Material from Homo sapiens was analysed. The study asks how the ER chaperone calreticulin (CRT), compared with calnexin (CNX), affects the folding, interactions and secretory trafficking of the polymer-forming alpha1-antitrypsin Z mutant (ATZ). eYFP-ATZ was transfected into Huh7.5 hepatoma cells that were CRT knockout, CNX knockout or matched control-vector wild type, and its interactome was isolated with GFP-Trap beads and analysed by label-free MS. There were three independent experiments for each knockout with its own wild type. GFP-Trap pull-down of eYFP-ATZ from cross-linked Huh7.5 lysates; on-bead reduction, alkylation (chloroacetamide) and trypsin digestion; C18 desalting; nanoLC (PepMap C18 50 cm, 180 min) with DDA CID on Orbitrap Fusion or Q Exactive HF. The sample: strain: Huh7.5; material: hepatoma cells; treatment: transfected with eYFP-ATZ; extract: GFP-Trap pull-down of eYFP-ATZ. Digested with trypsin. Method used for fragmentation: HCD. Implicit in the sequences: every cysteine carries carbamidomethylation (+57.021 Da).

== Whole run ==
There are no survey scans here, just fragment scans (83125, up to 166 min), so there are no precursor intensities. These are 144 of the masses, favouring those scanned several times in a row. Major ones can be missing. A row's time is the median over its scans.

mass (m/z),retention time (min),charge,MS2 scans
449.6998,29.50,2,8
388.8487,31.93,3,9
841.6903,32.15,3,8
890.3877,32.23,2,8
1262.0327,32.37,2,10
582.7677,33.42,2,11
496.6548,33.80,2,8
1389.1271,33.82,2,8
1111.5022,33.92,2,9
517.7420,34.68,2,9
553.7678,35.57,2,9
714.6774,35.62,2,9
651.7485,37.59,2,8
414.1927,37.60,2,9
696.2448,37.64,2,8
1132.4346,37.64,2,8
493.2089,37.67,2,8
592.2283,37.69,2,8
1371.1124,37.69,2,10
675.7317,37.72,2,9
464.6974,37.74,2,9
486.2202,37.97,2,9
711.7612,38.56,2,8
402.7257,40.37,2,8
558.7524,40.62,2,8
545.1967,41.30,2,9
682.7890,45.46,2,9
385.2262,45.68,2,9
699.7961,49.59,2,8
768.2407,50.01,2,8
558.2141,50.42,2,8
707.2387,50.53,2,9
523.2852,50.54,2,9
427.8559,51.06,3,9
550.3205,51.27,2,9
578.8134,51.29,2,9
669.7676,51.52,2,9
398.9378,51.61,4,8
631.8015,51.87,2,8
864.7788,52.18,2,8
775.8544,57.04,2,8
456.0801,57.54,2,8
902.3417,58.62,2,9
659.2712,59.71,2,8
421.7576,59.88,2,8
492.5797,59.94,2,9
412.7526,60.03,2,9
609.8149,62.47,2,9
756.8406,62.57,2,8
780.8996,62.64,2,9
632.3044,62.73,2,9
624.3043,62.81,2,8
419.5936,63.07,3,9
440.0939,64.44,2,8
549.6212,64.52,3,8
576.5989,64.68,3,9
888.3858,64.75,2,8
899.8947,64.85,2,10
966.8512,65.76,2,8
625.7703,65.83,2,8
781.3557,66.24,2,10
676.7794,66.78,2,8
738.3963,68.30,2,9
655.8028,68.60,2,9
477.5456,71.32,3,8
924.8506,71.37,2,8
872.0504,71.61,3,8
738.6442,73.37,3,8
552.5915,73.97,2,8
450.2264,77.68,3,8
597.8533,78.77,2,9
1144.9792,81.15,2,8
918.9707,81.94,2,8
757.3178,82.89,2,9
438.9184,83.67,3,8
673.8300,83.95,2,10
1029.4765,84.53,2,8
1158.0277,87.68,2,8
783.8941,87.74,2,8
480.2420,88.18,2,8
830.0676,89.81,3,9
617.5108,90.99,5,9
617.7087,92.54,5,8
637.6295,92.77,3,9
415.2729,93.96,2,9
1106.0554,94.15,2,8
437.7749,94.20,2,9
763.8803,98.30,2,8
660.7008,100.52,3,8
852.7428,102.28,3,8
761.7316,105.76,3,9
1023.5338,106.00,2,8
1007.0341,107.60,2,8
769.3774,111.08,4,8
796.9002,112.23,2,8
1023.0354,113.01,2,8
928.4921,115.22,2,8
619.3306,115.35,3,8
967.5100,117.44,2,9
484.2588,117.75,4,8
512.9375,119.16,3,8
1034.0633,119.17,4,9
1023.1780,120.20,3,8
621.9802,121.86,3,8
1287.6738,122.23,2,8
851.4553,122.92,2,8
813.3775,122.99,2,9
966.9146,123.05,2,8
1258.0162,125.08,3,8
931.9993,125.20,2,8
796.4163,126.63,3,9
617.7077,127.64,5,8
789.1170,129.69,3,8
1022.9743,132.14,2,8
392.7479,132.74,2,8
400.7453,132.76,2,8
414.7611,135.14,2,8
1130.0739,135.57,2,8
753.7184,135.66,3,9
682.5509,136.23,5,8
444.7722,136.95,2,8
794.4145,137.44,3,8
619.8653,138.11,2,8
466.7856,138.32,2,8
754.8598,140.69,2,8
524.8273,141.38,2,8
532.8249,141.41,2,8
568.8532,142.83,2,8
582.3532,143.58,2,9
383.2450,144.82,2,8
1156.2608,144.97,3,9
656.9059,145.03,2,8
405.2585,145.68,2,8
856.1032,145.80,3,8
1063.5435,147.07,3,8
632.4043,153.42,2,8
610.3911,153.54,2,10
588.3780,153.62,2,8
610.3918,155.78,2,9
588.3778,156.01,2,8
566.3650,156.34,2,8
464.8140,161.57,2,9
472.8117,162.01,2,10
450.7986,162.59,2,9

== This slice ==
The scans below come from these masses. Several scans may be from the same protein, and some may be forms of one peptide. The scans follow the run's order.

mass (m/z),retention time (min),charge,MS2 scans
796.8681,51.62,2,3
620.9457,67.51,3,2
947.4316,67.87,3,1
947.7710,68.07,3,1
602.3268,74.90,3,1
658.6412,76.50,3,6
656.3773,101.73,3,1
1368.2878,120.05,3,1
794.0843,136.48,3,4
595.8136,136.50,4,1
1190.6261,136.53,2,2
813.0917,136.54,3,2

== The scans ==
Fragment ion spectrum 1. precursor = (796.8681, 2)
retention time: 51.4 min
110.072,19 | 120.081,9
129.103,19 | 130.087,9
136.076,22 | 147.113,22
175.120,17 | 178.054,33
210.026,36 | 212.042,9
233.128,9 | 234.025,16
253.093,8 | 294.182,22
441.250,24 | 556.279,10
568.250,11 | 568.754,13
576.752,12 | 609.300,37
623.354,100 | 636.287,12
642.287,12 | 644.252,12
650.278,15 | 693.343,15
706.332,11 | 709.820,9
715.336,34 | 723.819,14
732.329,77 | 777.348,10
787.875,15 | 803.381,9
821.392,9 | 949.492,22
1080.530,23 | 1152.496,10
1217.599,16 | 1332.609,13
Explained peaks:
147.113	y1
294.182	y2
441.250	y3
556.279	y4
693.343	y5
821.392	y6
949.492	y7
1080.530	y8
1217.599	y9
609.300	y9++
1332.609	y10
715.336	y11++
644.252	b5
1152.496	b9
576.752	b9++
650.278	b10++
723.819	b11++
129.103	y1-H2O
130.087	y1-NH3
803.381	y6-H2O
706.332	y11-H2O++
233.128	a2
787.875	parent-H2O++
253.093	internal-DH
110.072	H immonium
120.081	F immonium
136.076	Y immonium
Possible identities:
  YPDHMKQHDFFK | very high
From: Green fluorescent protein (GFP, P42212, Aequorea victoria)

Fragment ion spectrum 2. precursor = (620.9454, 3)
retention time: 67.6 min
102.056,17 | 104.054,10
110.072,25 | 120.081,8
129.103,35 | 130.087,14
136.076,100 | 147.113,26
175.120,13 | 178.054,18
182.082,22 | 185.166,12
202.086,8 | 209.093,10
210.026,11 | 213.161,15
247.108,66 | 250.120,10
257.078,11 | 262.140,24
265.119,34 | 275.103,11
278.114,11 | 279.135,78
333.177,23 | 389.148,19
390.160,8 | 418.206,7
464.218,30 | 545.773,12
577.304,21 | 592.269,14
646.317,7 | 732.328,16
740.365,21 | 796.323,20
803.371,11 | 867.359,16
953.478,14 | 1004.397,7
Explained peaks:
147.113	y1
262.140	y2
333.177	y3
464.218	y4
577.304	y5
740.365	y6
953.478	y8
545.773	y9++
646.317	y11++
129.103	y1-H2O
130.087	y1-NH3
275.103	b2-H2O
389.148	b3-H2O
1004.397	b8-H2O
102.056	a1
265.119	a2
250.120	internal-YN-CO
278.114	internal-YN
104.054	M immonium
110.072	H immonium
136.076	Y immonium
Possible identities:
  EYNYNSHNVYIMADK | very high
From: Green fluorescent protein (GFP, P42212, Aequorea victoria)

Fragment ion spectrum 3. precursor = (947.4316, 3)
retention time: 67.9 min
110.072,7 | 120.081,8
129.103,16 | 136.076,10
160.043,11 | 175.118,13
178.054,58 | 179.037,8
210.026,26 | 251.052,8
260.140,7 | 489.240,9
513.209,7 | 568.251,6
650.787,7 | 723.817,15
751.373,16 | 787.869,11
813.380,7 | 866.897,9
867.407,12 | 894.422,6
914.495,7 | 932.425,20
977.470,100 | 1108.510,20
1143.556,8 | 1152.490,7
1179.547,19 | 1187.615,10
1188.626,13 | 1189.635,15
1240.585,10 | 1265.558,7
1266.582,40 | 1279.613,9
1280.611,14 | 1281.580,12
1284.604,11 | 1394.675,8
Relative to scan 1, the neutral mass is about 1247.55 Da heavier. Recurring here: that scan's b9 and b11++. Moved by the same mass: that scan's y1 to 1394.675 (y12 here).
Explained peaks:
175.118	y1
751.373	y6
977.470	y8
489.240	y8++
1108.510	y9
1179.547	y10
1266.582	y11
1394.675	y12
513.209	b4
1152.490	b9
723.817	b11++
787.869	b12++
866.897	b14++
932.425	b15++
1281.580	y21-H2O++
110.072	H immonium
120.081	F immonium
136.076	Y immonium
867.407	b14++ M+1
Possible identities:
  YPDHMKQHDFFKSAMPEGYVQER | high
From: Green fluorescent protein (GFP, P42212, Aequorea victoria)

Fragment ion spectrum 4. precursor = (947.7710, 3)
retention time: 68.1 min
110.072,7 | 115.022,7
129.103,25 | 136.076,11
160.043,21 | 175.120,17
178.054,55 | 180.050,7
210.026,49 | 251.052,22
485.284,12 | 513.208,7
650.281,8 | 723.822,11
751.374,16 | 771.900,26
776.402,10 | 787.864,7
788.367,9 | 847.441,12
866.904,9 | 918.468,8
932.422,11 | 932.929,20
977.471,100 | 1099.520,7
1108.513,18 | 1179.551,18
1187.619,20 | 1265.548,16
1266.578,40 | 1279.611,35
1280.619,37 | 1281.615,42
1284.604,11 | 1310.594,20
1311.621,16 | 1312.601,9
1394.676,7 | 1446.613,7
Explained peaks:
175.120	y1
751.374	y6
977.471	y8
1108.513	y9
1179.551	y10
1266.578	y11
1394.676	y12
513.208	b4
650.281	b10++
1446.613	b11
723.822	b11++
787.864	b12++
866.904	b14++
932.422	b15++
110.072	H immonium
136.076	Y immonium
788.367	b12++ M+1
932.929	b15++ M+1
Possible identities:
  YPDHMKQHDFFKSAMPEGYVQER via the M+1 peak | high
From: Green fluorescent protein (GFP, P42212, Aequorea victoria)

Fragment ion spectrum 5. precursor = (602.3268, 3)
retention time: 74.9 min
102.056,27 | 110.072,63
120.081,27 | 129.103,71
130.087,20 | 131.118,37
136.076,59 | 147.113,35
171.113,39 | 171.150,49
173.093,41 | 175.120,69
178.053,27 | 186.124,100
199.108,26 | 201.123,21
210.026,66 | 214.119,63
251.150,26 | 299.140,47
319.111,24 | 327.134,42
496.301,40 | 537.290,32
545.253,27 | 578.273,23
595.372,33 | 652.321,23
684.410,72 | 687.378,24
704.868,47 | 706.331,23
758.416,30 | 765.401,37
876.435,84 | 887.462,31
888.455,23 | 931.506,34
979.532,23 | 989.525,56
Explained peaks:
175.120	y1
496.301	y4
595.372	y5
704.868	y13++
706.331	b7-NH3
171.150	a2
102.056	E immonium
110.072	H immonium
Possible identities:
  VVPTPNN(+0.98)GSTELVALHR | low
  VVPTPN(+0.98)NGSTELVALHR | very low
From: Endoplasmic reticulum transmembrane helix translocase (ATP13A1, Q9HD20), if the peptide is right

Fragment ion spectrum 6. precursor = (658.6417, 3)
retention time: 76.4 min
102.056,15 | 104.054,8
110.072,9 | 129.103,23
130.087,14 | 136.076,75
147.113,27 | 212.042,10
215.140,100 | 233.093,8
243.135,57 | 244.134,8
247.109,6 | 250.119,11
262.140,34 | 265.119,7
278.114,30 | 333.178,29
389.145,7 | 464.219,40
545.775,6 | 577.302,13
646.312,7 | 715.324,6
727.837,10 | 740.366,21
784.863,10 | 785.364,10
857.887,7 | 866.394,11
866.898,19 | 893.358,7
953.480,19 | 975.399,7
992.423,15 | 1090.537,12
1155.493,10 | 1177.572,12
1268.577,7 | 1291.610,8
Against scan 2, the neutral mass is about 113.09 Da heavier. Recurring here: that scan's y2, y3, y4, y5, y6, y8, y9++ and y11++.
Explained peaks:
147.113	y1
262.140	y2
333.178	y3
464.219	y4
577.302	y5
740.366	y6
953.480	y8
1090.537	y9
545.775	y9++
1177.572	y10
1291.610	y11
646.312	y11++
727.837	y12++
784.863	y13++
866.394	y14++
243.135	b2
129.103	y1-H2O
130.087	y1-NH3
857.887	y14-NH3++
215.140	a2
250.119	internal-YN-CO
278.114	internal-YN
102.056	E immonium
104.054	M immonium
110.072	H immonium
136.076	Y immonium
785.364	y13++ M+1
866.898	y14++ M+1
Possible identities:
  LEYNYNSHNVYIMADK | very high
From: Green fluorescent protein (GFP, P42212, Aequorea victoria)

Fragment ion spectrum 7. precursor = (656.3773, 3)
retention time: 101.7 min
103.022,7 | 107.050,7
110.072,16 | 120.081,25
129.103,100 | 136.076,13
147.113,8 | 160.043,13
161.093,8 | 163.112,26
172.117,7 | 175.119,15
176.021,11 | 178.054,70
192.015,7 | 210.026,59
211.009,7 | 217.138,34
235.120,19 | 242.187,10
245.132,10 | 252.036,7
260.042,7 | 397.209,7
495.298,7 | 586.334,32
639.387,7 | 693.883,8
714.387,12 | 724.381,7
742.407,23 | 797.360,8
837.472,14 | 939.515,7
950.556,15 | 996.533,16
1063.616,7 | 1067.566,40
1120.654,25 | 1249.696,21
Explained peaks:
161.093	y2
724.381	y6
837.472	y7
950.556	y8
1120.654	y10
1249.696	y11
693.883	y12++
742.407	y13++
242.187	b2
110.072	H immonium
120.081	F immonium
136.076	Y immonium
Possible identities:
  LKLEPHEGLLLRFPYAA | very high
From: Amino acid transporter heavy chain SLC3A2 (SLC3A2, P08195)

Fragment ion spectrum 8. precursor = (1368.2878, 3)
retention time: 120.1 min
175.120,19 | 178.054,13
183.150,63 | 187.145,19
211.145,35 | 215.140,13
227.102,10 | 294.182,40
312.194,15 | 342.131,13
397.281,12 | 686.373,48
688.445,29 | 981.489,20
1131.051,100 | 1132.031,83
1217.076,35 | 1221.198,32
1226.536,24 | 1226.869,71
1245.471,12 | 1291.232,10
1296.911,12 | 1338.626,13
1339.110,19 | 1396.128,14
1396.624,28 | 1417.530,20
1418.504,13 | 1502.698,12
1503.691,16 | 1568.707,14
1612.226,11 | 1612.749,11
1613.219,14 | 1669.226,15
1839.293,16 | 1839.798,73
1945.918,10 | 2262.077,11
Explained peaks:
175.120	y1
688.445	y6
981.489	y16++
1131.051	y19++
1217.076	y21++
1338.626	y23++
1396.128	y24++
1568.707	y27++
1612.226	y28++
1669.226	y29++
1839.798	y32++
1296.911	y34+++
215.140	b2
312.194	b3
294.182	b3-H2O
187.145	a2
183.150	internal-PL-CO
211.145	internal-PL
342.131	internal-PED
1396.624	y24++ M+1
Possible identities:
  LTPLPEDNSMN(+0.98)VDQDGDPSDRMEVQEQEEDISSLIR | low
  LTPLPEDNSMNVDQ(+0.98)DGDPSDRMEVQEQEEDISSLIR | very low
  LTPLPEDN(+0.98)SMNVDQDGDPSDRMEVQEQEEDISSLIR | very low
From: DNA-dependent protein kinase catalytic subunit (PRKDC, P78527)

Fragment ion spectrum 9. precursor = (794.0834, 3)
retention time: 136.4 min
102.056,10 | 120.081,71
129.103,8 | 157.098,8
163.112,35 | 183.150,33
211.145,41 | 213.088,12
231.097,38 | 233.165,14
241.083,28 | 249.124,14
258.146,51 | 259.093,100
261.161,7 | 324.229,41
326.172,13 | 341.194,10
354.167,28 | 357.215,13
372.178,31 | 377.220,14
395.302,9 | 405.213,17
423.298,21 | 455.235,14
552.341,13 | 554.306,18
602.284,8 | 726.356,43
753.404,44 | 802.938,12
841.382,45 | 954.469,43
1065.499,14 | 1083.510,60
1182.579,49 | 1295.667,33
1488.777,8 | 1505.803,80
Explained peaks:
341.194	y3
455.235	y4
554.306	y5
726.356	y7
841.382	y8
954.469	y9
1083.510	y10
1182.579	y11
1295.667	y12
1505.803	y14
753.404	y14++
802.938	y15++
259.093	b2
372.178	b3
129.103	y1-H2O
1065.499	y10-H2O
1488.777	y14-NH3
241.083	b2-H2O
354.167	b3-H2O
602.284	b5-H2O
102.056	a1
231.097	a2
157.098	internal-GV
183.150	internal-PI-CO
211.145	internal-PI
233.165	internal-LF-CO
249.124	internal-FT
258.146	internal-TGV
261.161	internal-LF
324.229	internal-PIL
357.215	internal-TGVV
405.213	internal-FTGV
423.298	internal-VPIL
552.341	internal-PILVE
120.081	F immonium
Possible identities:
  EELFTGVVPILVELDGDVNGHK | very high
From: Green fluorescent protein (GFP, P42212, Aequorea victoria)

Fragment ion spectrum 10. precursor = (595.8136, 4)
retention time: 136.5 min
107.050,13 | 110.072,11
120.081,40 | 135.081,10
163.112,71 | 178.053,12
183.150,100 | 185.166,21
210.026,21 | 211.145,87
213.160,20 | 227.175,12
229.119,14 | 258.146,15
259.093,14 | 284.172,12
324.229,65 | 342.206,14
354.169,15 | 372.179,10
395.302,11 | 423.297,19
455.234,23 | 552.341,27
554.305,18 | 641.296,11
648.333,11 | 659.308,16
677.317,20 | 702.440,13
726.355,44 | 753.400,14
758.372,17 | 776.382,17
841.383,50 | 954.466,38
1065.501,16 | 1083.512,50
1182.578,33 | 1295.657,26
The same neutral mass as scan 9, at another charge and at about the same time. Recurring here: that scan's y5, y7, y8, y9, y10, y11, y12 and y14++.
Explained peaks:
284.172	y2
455.234	y4
554.305	y5
726.355	y7
841.383	y8
954.466	y9
1083.512	y10
1182.578	y11
1295.657	y12
648.333	y12++
753.400	y14++
259.093	b2
372.179	b3
677.317	b6
776.382	b7
1065.501	y10-H2O
354.169	b3-H2O
659.308	b6-H2O
758.372	b7-H2O
183.150	internal-PI-CO
185.166	internal-LV-CO
211.145	internal-PI
213.160	internal-LV
227.175	internal-IL
229.119	internal-VE
258.146	internal-TGV
324.229	internal-PIL
423.297	internal-VPIL
552.341	internal-PILVE
110.072	H immonium
120.081	F immonium
Possible identities:
  EELFTGVVPILVELDGDVNGHK | very high
From: Green fluorescent protein (GFP, P42212, Aequorea victoria)

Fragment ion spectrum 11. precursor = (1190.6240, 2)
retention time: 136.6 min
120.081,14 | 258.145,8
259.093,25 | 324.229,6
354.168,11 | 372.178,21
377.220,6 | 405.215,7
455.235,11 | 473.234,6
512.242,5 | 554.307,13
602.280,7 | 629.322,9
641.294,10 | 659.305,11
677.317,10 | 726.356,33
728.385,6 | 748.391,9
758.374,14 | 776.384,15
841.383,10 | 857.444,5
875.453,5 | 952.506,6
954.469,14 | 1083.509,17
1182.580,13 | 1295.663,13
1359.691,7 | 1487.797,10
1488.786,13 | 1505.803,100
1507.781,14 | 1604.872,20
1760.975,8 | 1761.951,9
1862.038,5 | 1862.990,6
The same neutral mass as scan 9, in a different charge state and at about the same time. Recurring here: that scan's y5, y7, y8, y9, y10, y11, y12 and y14.
Explained peaks:
455.235	y4
554.307	y5
726.356	y7
841.383	y8
954.469	y9
1083.509	y10
1182.580	y11
1295.663	y12
1505.803	y14
1604.872	y15
1760.975	y17
259.093	b2
372.178	b3
677.317	b6
776.384	b7
875.453	b8
1487.797	y14-H2O
1488.786	y14-NH3
354.168	b3-H2O
602.280	b5-H2O
659.305	b6-H2O
758.374	b7-H2O
857.444	b8-H2O
748.391	a7
258.145	internal-TGV
324.229	internal-PIL
405.215	internal-FTGV
120.081	F immonium
Possible identities:
  EELFTGVVPILVELDGDVNGHK | very high
From: Green fluorescent protein (GFP, P42212, Aequorea victoria)

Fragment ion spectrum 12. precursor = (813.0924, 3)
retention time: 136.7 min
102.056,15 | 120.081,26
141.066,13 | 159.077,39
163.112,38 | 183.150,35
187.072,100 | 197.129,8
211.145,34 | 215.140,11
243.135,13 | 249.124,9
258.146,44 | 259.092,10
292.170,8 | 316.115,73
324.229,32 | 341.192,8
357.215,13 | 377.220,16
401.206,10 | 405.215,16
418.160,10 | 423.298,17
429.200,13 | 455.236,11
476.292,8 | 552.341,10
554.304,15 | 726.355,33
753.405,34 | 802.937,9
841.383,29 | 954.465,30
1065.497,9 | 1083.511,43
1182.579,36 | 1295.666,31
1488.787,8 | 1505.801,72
Compared with scan 11, this peptide measures about 57.02 Da heavier. Recurring here: that scan's y5, y7, y8, y9, y10, y11, y12 and y14. Shifted by that mass: scan 11's b2 to 316.115 (b3 here), b3 to 429.200 (b4 here).
Explained peaks:
341.192	y3
455.236	y4
554.304	y5
726.355	y7
841.383	y8
954.465	y9
1083.511	y10
1182.579	y11
1295.666	y12
1505.801	y14
753.405	y14++
802.937	y15++
187.072	b2
316.115	b3
429.200	b4
1065.497	y10-H2O
1488.787	y14-NH3
159.077	a2
401.206	a4
183.150	internal-PI-CO
197.129	internal-VP
211.145	internal-PI
215.140	internal-EL-CO
243.135	internal-EL
249.124	internal-FT
258.146	internal-TGV
259.092	internal-EE
324.229	internal-PIL
357.215	internal-TGVV
405.215	internal-FTGV
423.298	internal-VPIL
552.341	internal-PILVE
102.056	E immonium
120.081	F immonium
Possible identities:
  GEELFTGVVPILVELDGDVNGHK | very high
From: Green fluorescent protein (GFP, P42212, Aequorea victoria)

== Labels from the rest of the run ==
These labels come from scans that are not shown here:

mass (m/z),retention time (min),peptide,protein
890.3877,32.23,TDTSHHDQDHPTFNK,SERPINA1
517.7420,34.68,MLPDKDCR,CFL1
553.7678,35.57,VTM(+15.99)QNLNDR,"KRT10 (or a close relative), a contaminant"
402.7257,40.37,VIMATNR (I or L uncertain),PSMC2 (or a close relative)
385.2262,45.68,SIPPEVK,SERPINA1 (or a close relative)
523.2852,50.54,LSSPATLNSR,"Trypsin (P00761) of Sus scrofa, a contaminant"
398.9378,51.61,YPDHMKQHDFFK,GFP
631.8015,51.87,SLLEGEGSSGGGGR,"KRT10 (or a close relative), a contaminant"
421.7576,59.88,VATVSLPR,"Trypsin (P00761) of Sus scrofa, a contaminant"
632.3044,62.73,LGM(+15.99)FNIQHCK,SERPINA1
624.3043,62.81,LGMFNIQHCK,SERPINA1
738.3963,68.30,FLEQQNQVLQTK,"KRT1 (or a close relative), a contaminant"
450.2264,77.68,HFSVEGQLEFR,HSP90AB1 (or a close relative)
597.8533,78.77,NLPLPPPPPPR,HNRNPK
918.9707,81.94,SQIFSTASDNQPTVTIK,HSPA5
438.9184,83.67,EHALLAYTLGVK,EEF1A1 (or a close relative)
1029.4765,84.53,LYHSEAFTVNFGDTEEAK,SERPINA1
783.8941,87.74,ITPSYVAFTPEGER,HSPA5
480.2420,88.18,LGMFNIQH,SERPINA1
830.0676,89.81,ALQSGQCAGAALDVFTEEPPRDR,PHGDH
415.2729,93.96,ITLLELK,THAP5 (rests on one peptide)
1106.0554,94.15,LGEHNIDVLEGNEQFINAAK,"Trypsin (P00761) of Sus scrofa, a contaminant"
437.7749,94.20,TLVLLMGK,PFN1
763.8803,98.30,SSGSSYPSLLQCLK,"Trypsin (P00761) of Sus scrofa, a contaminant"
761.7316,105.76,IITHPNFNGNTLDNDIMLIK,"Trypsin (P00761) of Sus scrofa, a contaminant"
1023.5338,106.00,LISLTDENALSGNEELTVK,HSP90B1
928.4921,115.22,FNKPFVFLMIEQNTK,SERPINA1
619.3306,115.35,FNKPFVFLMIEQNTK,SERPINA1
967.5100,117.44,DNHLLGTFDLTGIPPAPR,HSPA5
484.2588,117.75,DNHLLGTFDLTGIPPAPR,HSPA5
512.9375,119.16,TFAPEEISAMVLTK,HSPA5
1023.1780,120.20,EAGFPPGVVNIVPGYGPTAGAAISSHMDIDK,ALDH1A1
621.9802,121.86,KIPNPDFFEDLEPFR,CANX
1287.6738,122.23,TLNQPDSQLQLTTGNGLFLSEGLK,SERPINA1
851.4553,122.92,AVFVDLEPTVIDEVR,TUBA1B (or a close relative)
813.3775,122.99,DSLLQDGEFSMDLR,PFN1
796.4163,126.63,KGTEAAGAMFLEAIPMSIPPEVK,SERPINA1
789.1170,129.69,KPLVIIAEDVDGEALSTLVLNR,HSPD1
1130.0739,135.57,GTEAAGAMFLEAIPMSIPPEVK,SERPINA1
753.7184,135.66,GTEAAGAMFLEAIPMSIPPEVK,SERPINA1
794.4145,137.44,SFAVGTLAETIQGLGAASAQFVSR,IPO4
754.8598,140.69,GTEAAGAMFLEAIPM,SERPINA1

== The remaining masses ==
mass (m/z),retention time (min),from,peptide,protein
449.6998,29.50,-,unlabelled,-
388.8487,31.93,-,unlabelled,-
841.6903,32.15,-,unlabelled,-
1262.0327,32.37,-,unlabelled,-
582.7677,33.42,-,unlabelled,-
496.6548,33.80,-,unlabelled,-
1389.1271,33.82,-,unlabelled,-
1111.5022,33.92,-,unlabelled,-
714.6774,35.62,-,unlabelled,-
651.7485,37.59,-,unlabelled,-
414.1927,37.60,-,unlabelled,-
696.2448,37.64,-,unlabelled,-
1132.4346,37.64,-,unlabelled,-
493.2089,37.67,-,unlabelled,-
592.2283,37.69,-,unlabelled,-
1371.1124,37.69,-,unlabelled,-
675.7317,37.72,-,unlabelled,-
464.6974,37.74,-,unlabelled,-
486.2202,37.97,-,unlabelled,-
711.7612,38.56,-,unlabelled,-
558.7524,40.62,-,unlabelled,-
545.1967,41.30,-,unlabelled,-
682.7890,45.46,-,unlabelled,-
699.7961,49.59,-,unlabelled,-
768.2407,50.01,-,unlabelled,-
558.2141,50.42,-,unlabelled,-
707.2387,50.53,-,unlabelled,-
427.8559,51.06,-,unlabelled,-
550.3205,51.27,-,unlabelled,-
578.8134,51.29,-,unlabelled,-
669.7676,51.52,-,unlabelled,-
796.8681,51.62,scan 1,YPDHMKQHDFFK,GFP
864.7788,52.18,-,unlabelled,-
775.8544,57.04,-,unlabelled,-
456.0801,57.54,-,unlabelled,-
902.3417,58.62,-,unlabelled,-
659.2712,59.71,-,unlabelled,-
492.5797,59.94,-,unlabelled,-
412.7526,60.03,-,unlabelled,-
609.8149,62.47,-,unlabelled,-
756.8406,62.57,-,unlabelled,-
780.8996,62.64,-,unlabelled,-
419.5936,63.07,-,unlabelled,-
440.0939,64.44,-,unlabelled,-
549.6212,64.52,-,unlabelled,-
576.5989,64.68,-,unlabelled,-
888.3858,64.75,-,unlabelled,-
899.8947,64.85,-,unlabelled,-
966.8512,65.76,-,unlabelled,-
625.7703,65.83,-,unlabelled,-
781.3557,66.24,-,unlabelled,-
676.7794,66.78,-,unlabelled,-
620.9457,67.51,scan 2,EYNYNSHNVYIMADK,GFP
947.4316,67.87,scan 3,YPDHMKQHDFFKSAMPEGYVQER,GFP
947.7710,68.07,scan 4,YPDHMKQHDFFKSAMPEGYVQER via the M+1 peak,GFP
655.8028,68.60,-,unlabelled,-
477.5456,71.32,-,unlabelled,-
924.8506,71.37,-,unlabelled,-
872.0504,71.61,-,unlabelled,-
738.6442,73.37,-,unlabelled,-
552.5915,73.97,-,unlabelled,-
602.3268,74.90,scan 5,VVPTPNN(+0.98)GSTELVALHR (uncertain),"ATP13A1, if the peptide is right"
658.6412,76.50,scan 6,LEYNYNSHNVYIMADK,GFP
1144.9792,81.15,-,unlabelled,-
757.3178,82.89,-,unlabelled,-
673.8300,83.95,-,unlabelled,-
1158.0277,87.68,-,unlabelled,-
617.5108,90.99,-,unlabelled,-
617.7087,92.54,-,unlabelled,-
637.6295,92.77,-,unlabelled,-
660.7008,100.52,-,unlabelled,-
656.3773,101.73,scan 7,LKLEPHEGLLLRFPYAA,SLC3A2
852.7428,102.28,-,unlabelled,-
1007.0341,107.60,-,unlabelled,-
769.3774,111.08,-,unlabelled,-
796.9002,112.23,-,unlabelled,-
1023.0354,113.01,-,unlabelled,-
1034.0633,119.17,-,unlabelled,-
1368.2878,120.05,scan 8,LTPLPEDNSMN(+0.98)VDQDGDPSDRMEVQEQEEDISSLIR (site uncertain),PRKDC
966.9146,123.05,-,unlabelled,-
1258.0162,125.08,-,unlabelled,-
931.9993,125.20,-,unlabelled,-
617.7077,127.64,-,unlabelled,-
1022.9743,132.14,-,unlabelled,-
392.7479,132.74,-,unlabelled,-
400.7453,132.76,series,"likely a PEG-type polymer or detergent, in a series with steps of C2H4O",-
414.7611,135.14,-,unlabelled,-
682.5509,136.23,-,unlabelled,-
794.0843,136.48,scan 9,EELFTGVVPILVELDGDVNGHK,GFP
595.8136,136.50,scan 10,EELFTGVVPILVELDGDVNGHK,GFP
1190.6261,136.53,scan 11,EELFTGVVPILVELDGDVNGHK,GFP
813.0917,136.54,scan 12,GEELFTGVVPILVELDGDVNGHK,GFP
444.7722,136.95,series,"likely a PEG-type polymer or detergent, in a series with steps of C2H4O",-
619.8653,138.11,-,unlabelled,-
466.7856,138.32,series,"likely a PEG-type polymer or detergent, in a series with steps of C2H4O",-
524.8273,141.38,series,"likely a PEG-type polymer or detergent, in a series with steps of C2H4O",-
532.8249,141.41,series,"likely a PEG-type polymer or detergent, in a series with steps of C2H4O",-
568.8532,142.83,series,"likely a PEG-type polymer or detergent, in a series with steps of C2H4O",-
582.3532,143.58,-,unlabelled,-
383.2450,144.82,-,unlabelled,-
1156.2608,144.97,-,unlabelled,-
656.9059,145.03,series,"likely a PEG-type polymer or detergent, in a series with steps of C2H4O",-
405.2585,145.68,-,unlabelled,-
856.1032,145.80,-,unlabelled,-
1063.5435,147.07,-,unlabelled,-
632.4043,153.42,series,"likely a PEG-type polymer or detergent, in a series with steps of C2H4O",-
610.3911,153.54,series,"likely a PEG-type polymer or detergent, in a series with steps of C2H4O",-
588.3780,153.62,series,"likely a PEG-type polymer or detergent, in a series with steps of C2H4O",-
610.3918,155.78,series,"likely a PEG-type polymer or detergent, in a series with steps of C2H4O",-
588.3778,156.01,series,"likely a PEG-type polymer or detergent, in a series with steps of C2H4O",-
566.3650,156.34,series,"likely a PEG-type polymer or detergent, in a series with steps of C2H4O",-
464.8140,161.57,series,"likely a PEG-type polymer or detergent, in a series with steps of C2H4O",-
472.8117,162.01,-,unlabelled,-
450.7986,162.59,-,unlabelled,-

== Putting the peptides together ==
- Scans 1, 2, 3, 4, 6, 9, 10, 11 and 12: 6 peptides of Green fluorescent protein (GFP, P42212, Aequorea victoria). These scans cover residues 4-26, 74-96 and 141-156 of its 238 residues.